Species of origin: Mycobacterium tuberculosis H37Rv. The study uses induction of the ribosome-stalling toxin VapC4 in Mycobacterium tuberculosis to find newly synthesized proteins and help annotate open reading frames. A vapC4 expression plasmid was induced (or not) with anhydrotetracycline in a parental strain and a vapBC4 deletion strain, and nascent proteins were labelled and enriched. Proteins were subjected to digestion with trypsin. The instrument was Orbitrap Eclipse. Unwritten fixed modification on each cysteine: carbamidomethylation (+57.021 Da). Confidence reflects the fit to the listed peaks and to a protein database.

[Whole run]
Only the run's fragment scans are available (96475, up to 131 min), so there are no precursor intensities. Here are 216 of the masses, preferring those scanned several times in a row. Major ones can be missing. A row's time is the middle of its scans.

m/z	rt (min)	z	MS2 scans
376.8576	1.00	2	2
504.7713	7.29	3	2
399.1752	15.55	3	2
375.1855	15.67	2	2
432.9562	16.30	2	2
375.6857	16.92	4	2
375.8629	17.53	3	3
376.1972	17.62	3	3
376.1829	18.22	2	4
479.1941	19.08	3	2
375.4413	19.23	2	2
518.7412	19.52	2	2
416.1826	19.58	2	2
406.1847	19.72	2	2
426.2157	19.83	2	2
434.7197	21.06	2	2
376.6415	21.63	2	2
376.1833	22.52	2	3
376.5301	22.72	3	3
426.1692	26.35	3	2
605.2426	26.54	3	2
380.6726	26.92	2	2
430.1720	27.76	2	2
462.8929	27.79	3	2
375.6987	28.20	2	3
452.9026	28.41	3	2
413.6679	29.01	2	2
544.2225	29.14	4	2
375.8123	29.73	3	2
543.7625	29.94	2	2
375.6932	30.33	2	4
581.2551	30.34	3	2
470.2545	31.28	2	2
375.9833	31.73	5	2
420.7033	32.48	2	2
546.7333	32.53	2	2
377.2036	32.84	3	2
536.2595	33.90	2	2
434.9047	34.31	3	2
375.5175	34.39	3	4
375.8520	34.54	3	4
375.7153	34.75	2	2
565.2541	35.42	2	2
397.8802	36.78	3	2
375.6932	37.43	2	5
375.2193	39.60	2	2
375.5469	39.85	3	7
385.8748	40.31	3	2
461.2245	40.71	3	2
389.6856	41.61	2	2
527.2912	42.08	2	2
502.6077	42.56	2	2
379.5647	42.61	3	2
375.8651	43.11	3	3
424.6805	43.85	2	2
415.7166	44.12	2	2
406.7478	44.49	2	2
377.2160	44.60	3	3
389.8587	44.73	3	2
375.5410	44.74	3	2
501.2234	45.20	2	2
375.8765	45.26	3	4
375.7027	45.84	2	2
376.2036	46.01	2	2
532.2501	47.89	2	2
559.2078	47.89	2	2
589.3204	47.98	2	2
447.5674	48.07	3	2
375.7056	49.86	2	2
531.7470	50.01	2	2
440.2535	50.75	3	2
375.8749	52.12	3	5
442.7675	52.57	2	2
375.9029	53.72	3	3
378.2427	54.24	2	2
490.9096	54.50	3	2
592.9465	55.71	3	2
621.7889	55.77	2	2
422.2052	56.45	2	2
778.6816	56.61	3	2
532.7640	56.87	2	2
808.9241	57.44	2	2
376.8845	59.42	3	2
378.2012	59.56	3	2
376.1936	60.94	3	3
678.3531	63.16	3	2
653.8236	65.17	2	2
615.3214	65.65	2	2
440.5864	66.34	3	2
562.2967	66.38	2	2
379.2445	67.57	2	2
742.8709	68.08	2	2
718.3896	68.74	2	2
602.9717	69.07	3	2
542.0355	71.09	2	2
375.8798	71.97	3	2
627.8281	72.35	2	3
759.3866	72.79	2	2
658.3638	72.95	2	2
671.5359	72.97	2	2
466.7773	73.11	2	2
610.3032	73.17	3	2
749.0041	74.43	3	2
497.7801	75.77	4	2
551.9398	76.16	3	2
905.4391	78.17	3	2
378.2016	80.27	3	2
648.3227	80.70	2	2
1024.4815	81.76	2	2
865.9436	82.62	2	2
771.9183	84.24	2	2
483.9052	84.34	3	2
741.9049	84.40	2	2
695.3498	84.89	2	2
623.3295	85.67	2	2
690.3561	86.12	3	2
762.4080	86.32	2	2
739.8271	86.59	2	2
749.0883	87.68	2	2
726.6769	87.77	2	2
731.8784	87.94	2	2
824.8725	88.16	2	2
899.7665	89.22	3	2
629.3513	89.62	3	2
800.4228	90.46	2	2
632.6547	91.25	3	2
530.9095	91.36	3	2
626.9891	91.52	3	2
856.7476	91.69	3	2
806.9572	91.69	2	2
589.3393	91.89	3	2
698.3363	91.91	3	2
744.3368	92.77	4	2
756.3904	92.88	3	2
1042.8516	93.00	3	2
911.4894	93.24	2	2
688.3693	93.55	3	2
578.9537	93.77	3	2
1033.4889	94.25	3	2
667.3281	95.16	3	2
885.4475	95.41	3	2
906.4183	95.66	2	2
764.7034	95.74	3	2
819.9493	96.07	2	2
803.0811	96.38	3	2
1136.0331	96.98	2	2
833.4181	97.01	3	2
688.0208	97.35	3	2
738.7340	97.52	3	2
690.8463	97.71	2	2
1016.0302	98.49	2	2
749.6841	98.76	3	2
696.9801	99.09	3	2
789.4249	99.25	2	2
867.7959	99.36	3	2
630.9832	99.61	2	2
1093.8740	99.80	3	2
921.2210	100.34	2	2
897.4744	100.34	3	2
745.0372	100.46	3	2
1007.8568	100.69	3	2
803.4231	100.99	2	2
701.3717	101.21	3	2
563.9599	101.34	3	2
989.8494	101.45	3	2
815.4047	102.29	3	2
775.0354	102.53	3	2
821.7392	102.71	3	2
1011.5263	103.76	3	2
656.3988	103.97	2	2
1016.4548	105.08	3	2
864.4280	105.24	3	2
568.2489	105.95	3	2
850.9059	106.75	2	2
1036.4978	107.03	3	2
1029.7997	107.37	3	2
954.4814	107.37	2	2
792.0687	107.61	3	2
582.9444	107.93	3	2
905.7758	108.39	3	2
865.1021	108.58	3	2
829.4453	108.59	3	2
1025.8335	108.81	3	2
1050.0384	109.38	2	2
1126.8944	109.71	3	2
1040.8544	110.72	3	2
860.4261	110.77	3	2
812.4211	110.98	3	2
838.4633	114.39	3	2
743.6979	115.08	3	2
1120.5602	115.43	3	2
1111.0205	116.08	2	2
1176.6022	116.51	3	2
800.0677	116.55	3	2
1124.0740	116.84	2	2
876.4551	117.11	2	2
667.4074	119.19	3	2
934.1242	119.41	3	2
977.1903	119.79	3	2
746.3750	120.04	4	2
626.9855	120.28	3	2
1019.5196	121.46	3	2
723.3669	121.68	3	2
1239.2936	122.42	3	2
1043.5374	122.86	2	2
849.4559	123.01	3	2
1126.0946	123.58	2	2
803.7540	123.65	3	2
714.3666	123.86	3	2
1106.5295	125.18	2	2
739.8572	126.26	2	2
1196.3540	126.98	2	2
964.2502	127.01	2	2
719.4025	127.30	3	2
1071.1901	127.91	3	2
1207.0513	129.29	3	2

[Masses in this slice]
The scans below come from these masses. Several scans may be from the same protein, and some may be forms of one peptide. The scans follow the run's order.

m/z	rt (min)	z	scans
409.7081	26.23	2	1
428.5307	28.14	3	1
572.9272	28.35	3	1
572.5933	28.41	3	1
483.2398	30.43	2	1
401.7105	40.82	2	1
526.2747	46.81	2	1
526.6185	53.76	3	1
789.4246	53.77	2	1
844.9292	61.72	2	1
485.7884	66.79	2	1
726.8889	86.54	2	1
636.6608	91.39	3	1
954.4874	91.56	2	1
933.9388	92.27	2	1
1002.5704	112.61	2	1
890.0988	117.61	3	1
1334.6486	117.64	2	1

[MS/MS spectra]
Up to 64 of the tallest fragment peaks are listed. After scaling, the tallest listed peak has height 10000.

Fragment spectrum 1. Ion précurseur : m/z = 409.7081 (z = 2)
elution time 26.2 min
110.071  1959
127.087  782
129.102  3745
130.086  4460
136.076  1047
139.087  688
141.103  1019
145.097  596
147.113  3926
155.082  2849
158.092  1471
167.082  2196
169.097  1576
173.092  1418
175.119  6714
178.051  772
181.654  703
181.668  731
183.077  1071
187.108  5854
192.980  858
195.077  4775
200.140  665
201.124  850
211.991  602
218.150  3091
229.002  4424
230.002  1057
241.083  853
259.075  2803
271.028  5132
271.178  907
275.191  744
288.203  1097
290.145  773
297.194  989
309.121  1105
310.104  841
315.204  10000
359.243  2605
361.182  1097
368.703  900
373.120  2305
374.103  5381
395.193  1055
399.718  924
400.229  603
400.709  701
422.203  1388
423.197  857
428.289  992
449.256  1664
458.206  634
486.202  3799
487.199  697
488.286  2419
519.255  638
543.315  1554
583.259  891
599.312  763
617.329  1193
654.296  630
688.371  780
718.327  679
Identified fragments: 147.113 is y1 +K; 218.150 is y2 +A; 315.204 is y3 +P; 428.289 is y4 +L; 543.315 is y5 +D; 129.102 is y1-18; 130.086 is y1-17; 200.140 is y2-18; 201.124 is y2-17; 297.194 is y3-18; 259.075 is b2-17; 373.120 is b3-18; 374.103 is b3-17; 486.202 is b4-18; 583.259 is b5-18; 654.296 is b6-18; 400.709 is precursor-18(2+)
Ranking: {"QM[Oxidation]DLPAK": "99%"}
Protein: Probable conserved ATP-binding protein ABC transporter (Rv3197, O53343)

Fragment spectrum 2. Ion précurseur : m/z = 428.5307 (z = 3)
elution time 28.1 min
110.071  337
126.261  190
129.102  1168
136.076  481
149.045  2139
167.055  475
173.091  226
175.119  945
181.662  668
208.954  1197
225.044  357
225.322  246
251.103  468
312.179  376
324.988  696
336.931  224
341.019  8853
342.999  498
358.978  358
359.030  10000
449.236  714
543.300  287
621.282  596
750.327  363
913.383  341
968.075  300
Identified fragments: 175.119 is y1 +R; 312.179 is y2 +H; 449.236 is y3 +H; 621.282 is y5 +GD; 750.327 is y6 +E; 913.383 is y7 +Y; 129.102 is a2; 110.071 is imm(H); 136.076 is imm(Y)
Ranking: {"VGVDYEGDHHR": "99%"}
Protein: Cullin, a subunit of E3 ubiquitin ligase (Rv3517, O53562)

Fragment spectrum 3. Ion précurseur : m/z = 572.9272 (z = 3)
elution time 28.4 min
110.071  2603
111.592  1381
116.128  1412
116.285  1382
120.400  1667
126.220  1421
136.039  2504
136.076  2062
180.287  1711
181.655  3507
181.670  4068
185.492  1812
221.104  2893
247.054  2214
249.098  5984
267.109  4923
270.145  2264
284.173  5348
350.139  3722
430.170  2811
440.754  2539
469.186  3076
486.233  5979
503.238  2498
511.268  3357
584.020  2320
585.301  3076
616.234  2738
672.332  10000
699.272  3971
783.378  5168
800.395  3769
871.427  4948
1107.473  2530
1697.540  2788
Identified fragments: 284.173 is y2 +HK; 486.233 is y4 +SD; 585.301 is y5 +V; 672.332 is y6 +S; 800.395 is y7 +Q; 871.427 is y8 +A; 267.109 is b2 +EH; 430.170 is b3 +Y; 616.234 is b5 +GE; 783.378 is y7-17; 249.098 is b2-18; 469.186 is b4-18; 699.272 is b6-18; 350.139 is b6-18(2+); 110.071 is imm(H); 136.076 is imm(Y)
Ranking: {"EHYGETQAQSVSDHK with an M+1 precursor": "99%"}
Protein: Putative ribonuclease VapC45 (vapC45, O53465)

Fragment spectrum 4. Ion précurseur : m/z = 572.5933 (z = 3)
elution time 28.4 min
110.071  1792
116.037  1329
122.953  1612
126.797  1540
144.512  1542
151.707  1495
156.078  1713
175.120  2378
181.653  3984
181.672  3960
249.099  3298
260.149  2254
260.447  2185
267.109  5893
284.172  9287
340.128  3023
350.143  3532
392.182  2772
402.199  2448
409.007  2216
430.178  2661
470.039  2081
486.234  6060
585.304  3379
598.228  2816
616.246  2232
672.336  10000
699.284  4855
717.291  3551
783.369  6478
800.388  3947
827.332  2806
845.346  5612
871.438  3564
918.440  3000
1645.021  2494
Identified fragments: 284.172 is y2 +HK; 486.234 is y4 +SD; 585.304 is y5 +V; 672.336 is y6 +S; 800.388 is y7 +Q; 871.438 is y8 +A; 267.109 is b2 +EH; 430.178 is b3 +Y; 616.246 is b5 +GE; 717.291 is b6 +T; 845.346 is b7 +Q; 783.369 is y7-17; 392.182 is y7-17(2+); 249.099 is b2-18; 598.228 is b5-18; 699.284 is b6-18; 350.143 is b6-18(2+); 827.332 is b7-18; 340.128 is internal SDH; 402.199 is internal QSVS; 110.071 is imm(H)
Ranking: {"EHYGETQAQSVSDHK": "99%"}
Protein: Putative ribonuclease VapC45 (vapC45, O53465)

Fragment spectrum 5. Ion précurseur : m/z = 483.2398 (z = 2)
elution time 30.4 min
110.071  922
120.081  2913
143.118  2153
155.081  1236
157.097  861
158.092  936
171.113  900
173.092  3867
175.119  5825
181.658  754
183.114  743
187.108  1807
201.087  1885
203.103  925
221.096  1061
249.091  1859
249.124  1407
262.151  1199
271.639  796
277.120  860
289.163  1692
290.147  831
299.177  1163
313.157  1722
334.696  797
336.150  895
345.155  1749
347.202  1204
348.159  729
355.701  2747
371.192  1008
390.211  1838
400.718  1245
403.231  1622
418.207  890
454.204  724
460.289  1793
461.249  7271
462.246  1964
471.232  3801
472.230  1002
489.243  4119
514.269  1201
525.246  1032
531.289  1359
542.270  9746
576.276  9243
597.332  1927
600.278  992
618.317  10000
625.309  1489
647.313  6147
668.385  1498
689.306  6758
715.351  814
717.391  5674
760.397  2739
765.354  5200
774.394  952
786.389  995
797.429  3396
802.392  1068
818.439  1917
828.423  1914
Identified fragments: 175.119 is y1 +R; 290.147 is y2 +D; 403.231 is y3 +I; 531.289 is y4 +Q; 618.317 is y5 +S; 717.391 is y6 +V; 818.439 is y7 +T; 249.091 is b2 +M[Oxidation]T; 348.159 is b3 +V; 158.092 is y1-17; 514.269 is y4-17; 400.718 is y7-18(2+); 371.192 is b4-64; 221.096 is a2
Ranking: {"M[Oxidation]TVSQIDR": "99%"}
Protein: Probable conserved ATP-binding protein ABC transporter (Rv3197, O53343)
Probably mixed in: QRADAM[Oxidation]LADAQSR (3+, m/z 483.57): 262.151 is y2; 390.211 is y3; 461.249 is y4; 471.232 is b4; 542.270 is b5; 576.276 is y5; 647.313 is y6; 689.306 is b6; 760.397 is y7; 802.392 is b7

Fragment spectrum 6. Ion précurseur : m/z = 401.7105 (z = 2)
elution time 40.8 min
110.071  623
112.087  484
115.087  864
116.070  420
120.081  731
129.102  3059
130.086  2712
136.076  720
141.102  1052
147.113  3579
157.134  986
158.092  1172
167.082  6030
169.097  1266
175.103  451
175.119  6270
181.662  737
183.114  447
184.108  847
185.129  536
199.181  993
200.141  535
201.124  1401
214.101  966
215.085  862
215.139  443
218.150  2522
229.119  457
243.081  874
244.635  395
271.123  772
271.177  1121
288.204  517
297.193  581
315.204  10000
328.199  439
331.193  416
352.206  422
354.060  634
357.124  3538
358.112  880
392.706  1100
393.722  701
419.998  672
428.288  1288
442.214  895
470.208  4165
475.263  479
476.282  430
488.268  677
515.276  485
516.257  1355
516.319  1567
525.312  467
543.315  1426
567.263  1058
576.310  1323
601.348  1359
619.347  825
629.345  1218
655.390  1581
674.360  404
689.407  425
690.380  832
Compared with scan 1, the neutral mass is about 16.00 Da lighter. Shared peaks include scan 1's y1, y2, y3, y4 and y5.
Identified fragments: 147.113 is y1 +K; 218.150 is y2 +A; 315.204 is y3 +P; 428.288 is y4 +L; 543.315 is y5 +D; 674.360 is y6 +M; 129.102 is y1-18; 130.086 is y1-17; 200.141 is y2-18; 201.124 is y2-17; 297.193 is y3-18; 243.081 is b2-17; 357.124 is b3-18; 470.208 is b4-18; 567.263 is b5-18; 392.706 is precursor-18(2+); 141.102 is internal PA-28; 169.097 is internal PA; 229.119 is internal DL
Ranking: {"QMDLPAK": "99%"}
Protein: Probable conserved ATP-binding protein ABC transporter (Rv3197, O53343)

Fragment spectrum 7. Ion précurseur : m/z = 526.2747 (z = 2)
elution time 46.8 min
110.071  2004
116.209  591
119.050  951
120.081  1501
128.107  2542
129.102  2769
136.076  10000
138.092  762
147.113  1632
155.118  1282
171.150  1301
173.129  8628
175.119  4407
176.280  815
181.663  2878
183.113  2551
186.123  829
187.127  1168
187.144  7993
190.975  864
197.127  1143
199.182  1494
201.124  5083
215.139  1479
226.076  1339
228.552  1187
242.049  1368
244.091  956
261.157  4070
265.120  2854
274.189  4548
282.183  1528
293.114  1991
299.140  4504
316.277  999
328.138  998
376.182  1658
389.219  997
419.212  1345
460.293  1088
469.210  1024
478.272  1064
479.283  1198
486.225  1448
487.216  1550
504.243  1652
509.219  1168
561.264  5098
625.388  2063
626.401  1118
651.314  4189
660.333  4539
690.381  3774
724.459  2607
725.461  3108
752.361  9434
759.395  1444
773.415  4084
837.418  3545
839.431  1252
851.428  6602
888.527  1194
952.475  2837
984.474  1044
Identified fragments: 147.113 is y1 +K; 261.157 is y2 +N; 376.182 is y3 +D; 504.243 is y4 +Q; 651.314 is y5 +F; 752.361 is y6 +T; 851.428 is y7 +V; 952.475 is y8 +T; 201.124 is b2 +VT; 129.102 is y1-18; 487.216 is y4-17; 183.113 is b2-18; 282.183 is b3-18; 173.129 is a2; 120.081 is imm(F)
Ranking: {"VTVTFQDNK": "99%"}
Protein: Uncharacterized protein Rv2091c (Rv2091c, P9WLJ5)

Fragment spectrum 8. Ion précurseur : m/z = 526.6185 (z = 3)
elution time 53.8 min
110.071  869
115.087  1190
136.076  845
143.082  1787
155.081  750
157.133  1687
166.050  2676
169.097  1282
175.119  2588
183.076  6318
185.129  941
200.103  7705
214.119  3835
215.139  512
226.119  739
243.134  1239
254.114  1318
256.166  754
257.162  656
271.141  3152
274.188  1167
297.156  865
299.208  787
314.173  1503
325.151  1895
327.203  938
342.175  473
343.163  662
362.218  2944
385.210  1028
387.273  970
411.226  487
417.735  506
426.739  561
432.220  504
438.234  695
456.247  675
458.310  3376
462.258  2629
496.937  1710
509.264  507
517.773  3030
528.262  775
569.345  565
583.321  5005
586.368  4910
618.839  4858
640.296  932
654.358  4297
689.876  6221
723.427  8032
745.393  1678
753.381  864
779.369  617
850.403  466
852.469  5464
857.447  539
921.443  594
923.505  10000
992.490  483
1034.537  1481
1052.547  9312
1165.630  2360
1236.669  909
Identified fragments: 175.119 is y1 +R; 274.188 is y2 +V; 387.273 is y3 +I; 458.310 is y4 +A; 586.368 is y5 +Q; 723.427 is y6 +H; 362.218 is y6(2+); 852.469 is y7 +E; 426.739 is y7(2+); 923.505 is y8 +A; 462.258 is y8(2+); 1052.547 is y9 +E; 1165.630 is y10 +L; 583.321 is y10(2+); 1236.669 is y11 +A; 618.839 is y11(2+); 654.358 is y12(2+) +A; 689.876 is y13(2+) +A; 200.103 is b2 +AQ; 271.141 is b3 +A; 342.175 is b4 +A; 992.490 is b10; 257.162 is y2-17; 569.345 is y5-17; 417.735 is y7-18(2+); 1034.537 is y9-18; 517.773 is y9-18(2+); 745.393 is y14-17(2+); 183.076 is b2-17; 254.114 is b3-17; 325.151 is b4-17; 115.087 is internal AA-28; 143.082 is internal AA; 157.133 is internal AL-28; 185.129 is internal AL; 214.119 is internal AAA; 215.139 is internal LE-28; 243.134 is internal LE; 256.166 is internal AAL; 314.173 is internal ALE; 327.203 is internal AAAL; 385.210 is internal AALE; 110.071 is imm(H)
Ranking: {"AQAAALEAEHQAIVR": "99%"}
Protein: ESAT-6-like protein (A4S10_04114, A0A0E8NK05)

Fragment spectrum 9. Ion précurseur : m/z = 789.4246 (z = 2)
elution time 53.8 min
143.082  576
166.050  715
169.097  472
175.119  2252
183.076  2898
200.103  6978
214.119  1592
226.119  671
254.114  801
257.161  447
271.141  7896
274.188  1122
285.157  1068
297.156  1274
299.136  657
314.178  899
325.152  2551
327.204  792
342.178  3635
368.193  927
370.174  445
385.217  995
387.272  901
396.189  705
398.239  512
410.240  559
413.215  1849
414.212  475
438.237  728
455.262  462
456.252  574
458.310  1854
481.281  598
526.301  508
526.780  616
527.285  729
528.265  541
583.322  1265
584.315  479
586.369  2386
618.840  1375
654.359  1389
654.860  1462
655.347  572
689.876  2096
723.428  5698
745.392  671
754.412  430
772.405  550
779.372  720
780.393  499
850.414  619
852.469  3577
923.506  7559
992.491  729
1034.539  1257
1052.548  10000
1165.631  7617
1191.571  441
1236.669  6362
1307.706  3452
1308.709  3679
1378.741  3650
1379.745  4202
The same neutral mass as scan 8, at another charge and at about the same time. The peaks in common include scan 8's y8, y9, y10, y10(2+), y11, y11(2+), y12(2+) and y13(2+).
Identified fragments: 175.119 is y1 +R; 274.188 is y2 +V; 387.272 is y3 +I; 458.310 is y4 +A; 586.369 is y5 +Q; 723.428 is y6 +H; 852.469 is y7 +E; 923.506 is y8 +A; 1052.548 is y9 +E; 526.780 is y9(2+); 1165.631 is y10 +L; 583.322 is y10(2+); 1236.669 is y11 +A; 618.840 is y11(2+); 1307.706 is y12 +A; 654.359 is y12(2+); 1378.741 is y13 +A; 689.876 is y13(2+); 200.103 is b2 +AQ; 271.141 is b3 +A; 342.178 is b4 +A; 413.215 is b5 +A; 526.301 is b6 +L; 655.347 is b7 +E; 992.491 is b10 +AEH; 1191.571 is b12 +QA; 257.161 is y2-17; 1034.539 is y9-18; 745.392 is y14-17(2+); 183.076 is b2-17; 254.114 is b3-17; 325.152 is b4-17; 396.189 is b5-17; 143.082 is internal AA; 214.119 is internal AAA; 327.204 is internal AAAL; 527.285 is y9(2+) M+1; 654.860 is y12(2+) M+1; 1308.709 is y12 M+1; 1379.745 is y13 M+1
Ranking: {"AQAAALEAEHQAIVR": "99%"}
Protein: ESAT-6-like protein (A4S10_04114, A0A0E8NK05)

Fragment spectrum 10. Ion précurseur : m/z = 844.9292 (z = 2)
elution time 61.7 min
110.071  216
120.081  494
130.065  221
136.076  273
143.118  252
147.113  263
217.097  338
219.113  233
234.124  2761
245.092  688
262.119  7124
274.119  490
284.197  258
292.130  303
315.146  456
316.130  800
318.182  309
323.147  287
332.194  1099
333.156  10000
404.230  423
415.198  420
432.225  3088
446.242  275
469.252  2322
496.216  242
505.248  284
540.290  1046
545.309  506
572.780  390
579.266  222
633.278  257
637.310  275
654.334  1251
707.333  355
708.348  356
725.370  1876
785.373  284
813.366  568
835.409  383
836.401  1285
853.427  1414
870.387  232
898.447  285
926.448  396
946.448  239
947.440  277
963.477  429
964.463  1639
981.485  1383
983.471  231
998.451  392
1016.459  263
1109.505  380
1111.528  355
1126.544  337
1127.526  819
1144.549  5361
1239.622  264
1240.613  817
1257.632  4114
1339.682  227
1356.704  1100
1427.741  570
Identified fragments: 147.113 is y1 +K; 332.194 is y3 +GQ; 469.252 is y4 +H; 540.290 is y5 +A; 654.334 is y6 +N; 725.370 is y7 +A; 853.427 is y8 +Q; 981.485 is y9 +Q; 1144.549 is y10 +Y; 572.780 is y10(2+); 1257.632 is y11 +I; 1356.704 is y12 +V; 1427.741 is y13 +A; 262.119 is b2 +NF; 333.156 is b3 +A; 432.225 is b4 +V; 545.309 is b5 +I; 637.310 is y6-17; 708.348 is y7-17; 964.463 is y9-17; 1127.526 is y10-17; 1240.613 is y11-17; 1339.682 is y12-17; 245.092 is b2-17; 315.146 is b3-18; 316.130 is b3-17; 415.198 is b4-17; 234.124 is a2; 404.230 is a4; 219.113 is internal FA; 284.197 is internal AVI; 292.130 is internal YQ; 318.182 is internal FAV; 323.147 is internal NAH; 110.071 is imm(H); 120.081 is imm(F); 136.076 is imm(Y)
Ranking: {"NFAVIYQQANAHGQK": "99%"}
Protein: ESAT-6-like protein (A4S10_04114, A0A0E8NK05)

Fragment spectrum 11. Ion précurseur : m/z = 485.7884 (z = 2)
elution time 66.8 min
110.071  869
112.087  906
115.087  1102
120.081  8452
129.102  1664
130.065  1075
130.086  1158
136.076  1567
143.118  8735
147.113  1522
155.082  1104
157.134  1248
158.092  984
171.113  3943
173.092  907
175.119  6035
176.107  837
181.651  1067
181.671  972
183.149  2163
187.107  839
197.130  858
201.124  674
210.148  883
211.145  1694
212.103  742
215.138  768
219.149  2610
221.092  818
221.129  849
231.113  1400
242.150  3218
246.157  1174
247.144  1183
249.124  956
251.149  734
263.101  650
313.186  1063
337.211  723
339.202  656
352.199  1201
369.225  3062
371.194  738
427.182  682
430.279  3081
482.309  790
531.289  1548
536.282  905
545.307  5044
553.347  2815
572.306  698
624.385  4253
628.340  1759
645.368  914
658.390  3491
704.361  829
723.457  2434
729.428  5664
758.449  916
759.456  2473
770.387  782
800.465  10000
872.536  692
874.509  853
Identified fragments: 175.119 is y1 +R; 246.157 is y2 +A; 430.279 is y4 +AL; 545.307 is y5 +D; 658.390 is y6 +I; 729.428 is y7 +A; 800.465 is y8 +A; 171.113 is b2 +AV; 242.150 is b3 +A; 313.186 is b4 +A; 158.092 is y1-17; 143.118 is a2; 371.194 is internal AAID; 112.087 is imm(R-17)
Ranking: {"AVAAIDALAR": "99%"}
Protein: Cullin, a subunit of E3 ubiquitin ligase (Rv3517, O53562)

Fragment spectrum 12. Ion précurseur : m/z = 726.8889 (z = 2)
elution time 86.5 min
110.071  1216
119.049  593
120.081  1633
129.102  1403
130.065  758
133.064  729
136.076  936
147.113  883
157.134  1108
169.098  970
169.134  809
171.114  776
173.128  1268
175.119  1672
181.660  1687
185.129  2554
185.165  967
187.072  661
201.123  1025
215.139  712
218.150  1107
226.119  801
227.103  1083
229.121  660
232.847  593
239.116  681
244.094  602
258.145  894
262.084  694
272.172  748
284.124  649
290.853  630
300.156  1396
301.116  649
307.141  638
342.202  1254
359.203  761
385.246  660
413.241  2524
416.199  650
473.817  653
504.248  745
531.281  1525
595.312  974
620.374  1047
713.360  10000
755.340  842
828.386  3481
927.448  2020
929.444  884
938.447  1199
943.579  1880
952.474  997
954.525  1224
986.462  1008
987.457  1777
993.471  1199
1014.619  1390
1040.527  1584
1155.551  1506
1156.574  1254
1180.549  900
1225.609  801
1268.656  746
Identified fragments: 175.119 is y1 +R; 272.172 is y2 +P; 359.203 is y3 +S; 713.360 is y7; 828.386 is y8 +D; 927.448 is y9 +V; 1040.527 is y10 +L; 1155.551 is y11 +D; 1268.656 is y12 +L; 185.129 is b2 +IA; 413.241 is b4 +LD; 157.134 is a2; 385.246 is a4; 226.119 is internal PGA; 300.156 is internal ALD; 342.202 is internal LDL
Ranking: {"IALDLVDPGAESPR": "99%"}
Protein: Cullin, a subunit of E3 ubiquitin ligase (Rv3517, O53562)

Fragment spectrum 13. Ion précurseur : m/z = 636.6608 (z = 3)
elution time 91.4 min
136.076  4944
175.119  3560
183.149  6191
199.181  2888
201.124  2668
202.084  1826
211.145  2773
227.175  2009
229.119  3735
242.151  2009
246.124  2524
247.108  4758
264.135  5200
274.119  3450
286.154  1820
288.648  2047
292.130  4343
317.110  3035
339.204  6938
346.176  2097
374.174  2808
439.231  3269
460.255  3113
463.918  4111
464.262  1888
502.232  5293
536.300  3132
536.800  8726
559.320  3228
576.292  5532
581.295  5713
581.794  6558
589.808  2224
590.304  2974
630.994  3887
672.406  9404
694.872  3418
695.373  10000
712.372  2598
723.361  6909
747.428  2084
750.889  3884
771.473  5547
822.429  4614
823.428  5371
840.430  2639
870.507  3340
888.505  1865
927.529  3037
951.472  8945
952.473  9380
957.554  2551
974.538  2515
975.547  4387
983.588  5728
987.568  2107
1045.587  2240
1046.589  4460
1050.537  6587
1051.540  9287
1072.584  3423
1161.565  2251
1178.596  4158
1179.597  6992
Identified fragments: 175.119 is y1 +R; 439.231 is y3 +YT; 576.292 is y4 +H; 288.648 is y4(2+); 723.361 is y5 +F; 822.429 is y6 +V; 951.472 is y7 +E; 1050.537 is y8 +V; 1178.596 is y9 +Q; 589.808 is y9(2+); 694.872 is y11(2+) +PI; 292.130 is b2 +QY; 1161.565 is y9-17; 581.295 is y9-17(2+); 750.889 is y12-17(2+); 274.119 is b2-18; 374.174 is b3-17; 502.232 is b4-18; 712.372 is b6-18; 840.430 is b7-18; 264.135 is a2; 630.994 is precursor-17(3+); 339.204 is internal PIQ; 136.076 is imm(Y); 581.794 is y9-17(2+) M+1; 590.304 is y9(2+) M+1; 952.473 is y7 M+1
Ranking: {"QYVEPIQVEVFHYTR": "99%"}
Protein: Probable conserved ATP-binding protein ABC transporter (Rv3197, O53343)
Probably mixed in: SNDWVLVVADR (2+, m/z 637.33): 202.084 is b2; 317.110 is b3; 460.255 is y4; 559.320 is y5; 672.406 is y6; 771.473 is y7; 957.554 is y8; 1072.584 is y9

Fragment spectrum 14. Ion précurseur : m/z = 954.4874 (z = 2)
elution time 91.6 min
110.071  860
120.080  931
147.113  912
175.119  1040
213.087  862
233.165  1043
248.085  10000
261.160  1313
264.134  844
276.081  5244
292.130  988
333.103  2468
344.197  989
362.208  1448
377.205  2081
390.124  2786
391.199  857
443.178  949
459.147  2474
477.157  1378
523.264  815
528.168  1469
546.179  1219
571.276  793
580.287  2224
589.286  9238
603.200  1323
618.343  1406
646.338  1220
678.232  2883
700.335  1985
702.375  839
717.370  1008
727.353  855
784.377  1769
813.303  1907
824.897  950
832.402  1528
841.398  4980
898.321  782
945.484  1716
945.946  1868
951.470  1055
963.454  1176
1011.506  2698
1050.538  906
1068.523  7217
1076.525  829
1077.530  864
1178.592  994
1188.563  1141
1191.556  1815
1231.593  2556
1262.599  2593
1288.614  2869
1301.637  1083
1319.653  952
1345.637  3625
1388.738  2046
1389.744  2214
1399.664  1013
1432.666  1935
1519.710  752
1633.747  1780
Same neutral mass as scan 13, in a different charge state and at about the same time. Shared peaks include that scan's b2, y1, y7, y8 and y9.
Identified fragments: 175.119 is y1 +R; 951.470 is y7; 1050.538 is y8 +V; 1178.592 is y9 +Q; 646.338 is y10(2+) +I; 1388.738 is y11 +P; 292.130 is b2 +QY; 391.199 is b3 +V; 264.134 is a2; 945.484 is precursor-18(2+); 110.071 is imm(H); 120.080 is imm(F); 1389.744 is y11 M+1
Ranking: {"QYVEPIQVEVFHYTR": "99%"}
Protein: Probable conserved ATP-binding protein ABC transporter (Rv3197, O53343)
Probably mixed in: LFTFHADICTLPDTEK (2+, m/z 954.47): 147.113 is y1; 261.160 is b2; 362.208 is b3; 377.205 is y3; 589.286 is y5; 717.370 is b6; 832.402 is b7; 1076.525 is y9; 1191.556 is y10; 1262.599 is y11; 1319.653 is b11

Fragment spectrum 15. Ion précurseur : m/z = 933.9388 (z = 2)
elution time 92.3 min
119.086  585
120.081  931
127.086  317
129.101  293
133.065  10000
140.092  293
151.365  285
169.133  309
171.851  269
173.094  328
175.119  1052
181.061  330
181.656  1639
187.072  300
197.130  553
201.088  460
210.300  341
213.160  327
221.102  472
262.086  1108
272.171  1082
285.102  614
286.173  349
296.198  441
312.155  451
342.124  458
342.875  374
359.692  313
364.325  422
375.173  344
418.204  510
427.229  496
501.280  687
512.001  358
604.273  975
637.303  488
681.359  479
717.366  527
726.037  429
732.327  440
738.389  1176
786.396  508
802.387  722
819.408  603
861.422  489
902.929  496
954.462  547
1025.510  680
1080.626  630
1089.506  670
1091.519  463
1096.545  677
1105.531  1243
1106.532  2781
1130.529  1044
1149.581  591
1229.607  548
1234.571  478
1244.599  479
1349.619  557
Identified fragments: none made
Ranking: unknown

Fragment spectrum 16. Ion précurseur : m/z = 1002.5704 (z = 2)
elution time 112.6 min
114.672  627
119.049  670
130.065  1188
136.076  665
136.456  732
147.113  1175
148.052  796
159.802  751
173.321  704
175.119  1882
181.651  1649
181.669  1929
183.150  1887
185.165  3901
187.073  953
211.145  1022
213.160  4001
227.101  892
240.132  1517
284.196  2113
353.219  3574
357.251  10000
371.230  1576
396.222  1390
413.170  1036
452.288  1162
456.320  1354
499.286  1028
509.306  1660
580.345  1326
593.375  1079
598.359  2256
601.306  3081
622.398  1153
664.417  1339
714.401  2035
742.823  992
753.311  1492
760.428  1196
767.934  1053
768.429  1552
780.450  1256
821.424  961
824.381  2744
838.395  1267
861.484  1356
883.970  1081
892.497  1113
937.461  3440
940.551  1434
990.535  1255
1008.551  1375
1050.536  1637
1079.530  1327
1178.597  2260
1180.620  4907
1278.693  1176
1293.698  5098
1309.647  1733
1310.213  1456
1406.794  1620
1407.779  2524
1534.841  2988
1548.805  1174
Identified fragments: 147.113 is y1 +K; 357.251 is y3 +PI; 456.320 is y4 +V; 593.375 is y5 +H; 664.417 is y6 +A; 1180.620 is y10; 1293.698 is y11 +L; 1406.794 is y12 +I; 1534.841 is y14 +GA; 767.934 is y14(2+); 213.160 is b2 +VI; 284.196 is b3 +A; 371.230 is b4 +S; 598.359 is b7 +VGA; 1548.805 is b15; 353.219 is b4-18; 452.288 is b5-18; 509.306 is b6-18; 580.345 is b7-18; 185.165 is a2; 183.150 is internal PI-28; 187.073 is internal DA; 211.145 is internal PI; 768.429 is y14(2+) M+1
Ranking: {"VIASVGAILCQLDAHVPIK": "99%"}
Protein: Probable conserved ATP-binding protein ABC transporter (Rv3197, O53343)

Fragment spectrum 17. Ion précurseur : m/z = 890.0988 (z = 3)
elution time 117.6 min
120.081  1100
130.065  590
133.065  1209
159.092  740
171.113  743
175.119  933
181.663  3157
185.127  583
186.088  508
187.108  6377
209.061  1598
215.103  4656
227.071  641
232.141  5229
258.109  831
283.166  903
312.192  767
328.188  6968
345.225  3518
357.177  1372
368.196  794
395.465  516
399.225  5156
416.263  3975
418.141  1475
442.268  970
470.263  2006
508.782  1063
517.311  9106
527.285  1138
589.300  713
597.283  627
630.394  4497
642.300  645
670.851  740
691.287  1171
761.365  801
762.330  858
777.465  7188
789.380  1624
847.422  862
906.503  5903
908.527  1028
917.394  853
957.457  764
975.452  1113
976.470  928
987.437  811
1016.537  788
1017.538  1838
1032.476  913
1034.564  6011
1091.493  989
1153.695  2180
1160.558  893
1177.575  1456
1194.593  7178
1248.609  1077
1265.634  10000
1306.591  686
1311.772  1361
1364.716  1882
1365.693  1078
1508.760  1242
Identified fragments: 175.119 is y1 +R; 232.141 is y2 +G; 345.225 is y3 +L; 416.263 is y4 +A; 517.311 is y5 +T; 630.394 is y6 +I; 777.465 is y7 +F; 906.503 is y8 +E; 1034.564 is y9 +Q; 1194.593 is y10 +C; 1265.634 is y11 +A; 1364.716 is y12 +V; 1508.760 is y14 +GS; 847.422 is y17(2+) +GGA; 215.103 is b2 +DV; 328.188 is b3 +L; 399.225 is b4 +A; 470.263 is b5 +A; 527.285 is b6 +G; 789.380 is b8 +DF; 975.452 is b9 +W; 1032.476 is b10 +G; 1017.538 is y9-17; 508.782 is y9-18(2+); 1177.575 is y10-17; 1248.609 is y11-17; 957.457 is b9-18; 187.108 is a2; 442.268 is a5; 171.113 is internal VA; 185.127 is internal LA; 186.088 is internal GGA; 258.109 is internal QE; 418.141 is internal CQE; 120.081 is imm(F); 159.092 is imm(W)
Ranking: {"DVLAAGDFWGGAGSVACQEFITALGR": "99%"}
Protein: ESAT-6-like protein (A4S10_04114, A0A0E8NK05)

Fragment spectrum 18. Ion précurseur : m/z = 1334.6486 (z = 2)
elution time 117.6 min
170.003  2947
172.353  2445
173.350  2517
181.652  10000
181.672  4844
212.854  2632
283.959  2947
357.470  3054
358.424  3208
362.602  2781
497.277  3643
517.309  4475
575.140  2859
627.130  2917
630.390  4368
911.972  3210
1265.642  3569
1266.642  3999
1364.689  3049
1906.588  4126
Same neutral mass as scan 17, at another charge and at about the same time. The peaks in common include that scan's y5, y6, y11 and y12.
Identified fragments: 517.309 is y5; 630.390 is y6 +I; 1265.642 is y11; 1364.689 is y12 +V; 1266.642 is y11 M+1
Ranking: {"DVLAAGDFWGGAGSVACQEFITALGR": "60%", "anything else": "40%"}
Protein: ESAT-6-like protein (A4S10_04114, A0A0E8NK05), if the peptide is right

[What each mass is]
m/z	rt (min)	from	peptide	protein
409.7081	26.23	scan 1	QM[Oxidation]DLPAK	Probable conserved ATP-binding protein ABC transporter (O53343)
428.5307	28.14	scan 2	VGVDYEGDHHR	Cullin, a subunit of E3 ubiquitin ligase (O53562)
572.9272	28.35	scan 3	EHYGETQAQSVSDHK with an M+1 precursor	vapC45
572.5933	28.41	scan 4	EHYGETQAQSVSDHK	vapC45
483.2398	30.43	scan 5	M[Oxidation]TVSQIDR	Probable conserved ATP-binding protein ABC transporter (O53343)
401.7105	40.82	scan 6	QMDLPAK	Probable conserved ATP-binding protein ABC transporter (O53343)
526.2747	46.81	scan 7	VTVTFQDNK	Rv2091c
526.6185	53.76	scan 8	AQAAALEAEHQAIVR	ESAT-6-like protein (A0A0E8NK05)
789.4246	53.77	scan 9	AQAAALEAEHQAIVR	ESAT-6-like protein (A0A0E8NK05)
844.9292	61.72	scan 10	NFAVIYQQANAHGQK	ESAT-6-like protein (A0A0E8NK05)
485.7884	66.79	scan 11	AVAAIDALAR	Cullin, a subunit of E3 ubiquitin ligase (O53562)
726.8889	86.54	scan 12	IALDLVDPGAESPR	Cullin, a subunit of E3 ubiquitin ligase (O53562)
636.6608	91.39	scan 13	QYVEPIQVEVFHYTR	Probable conserved ATP-binding protein ABC transporter (O53343)
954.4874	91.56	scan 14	QYVEPIQVEVFHYTR	Probable conserved ATP-binding protein ABC transporter (O53343)
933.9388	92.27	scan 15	not assigned	-
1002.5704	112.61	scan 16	VIASVGAILCQLDAHVPIK	Probable conserved ATP-binding protein ABC transporter (O53343)
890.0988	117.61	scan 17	DVLAAGDFWGGAGSVACQEFITALGR	ESAT-6-like protein (A0A0E8NK05)
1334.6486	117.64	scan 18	DVLAAGDFWGGAGSVACQEFITALGR (uncertain)	ESAT-6-like protein (A0A0E8NK05), if the peptide is right

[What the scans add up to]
- Scans 1, 5, 6, 13, 14 and 16: 4 peptides of Probable conserved ATP-binding protein ABC transporter (Rv3197, O53343). These scans cover residues 361-375, 381-388, 398-404 and 411-429 of its 447 residues.
- Scans 2, 11 and 12: 3 peptides of Cullin, a subunit of E3 ubiquitin ligase (Rv3517, O53562). These scans cover residues 131-140, 167-180 and 222-232 of its 279 residues.
- Scans 8, 9, 10 and 17: 3 peptides of ESAT-6-like protein (A4S10_04114, A0A0E8NK05). These scans cover residues 19-74 of its 94 residues. Scan 18 may belong here too.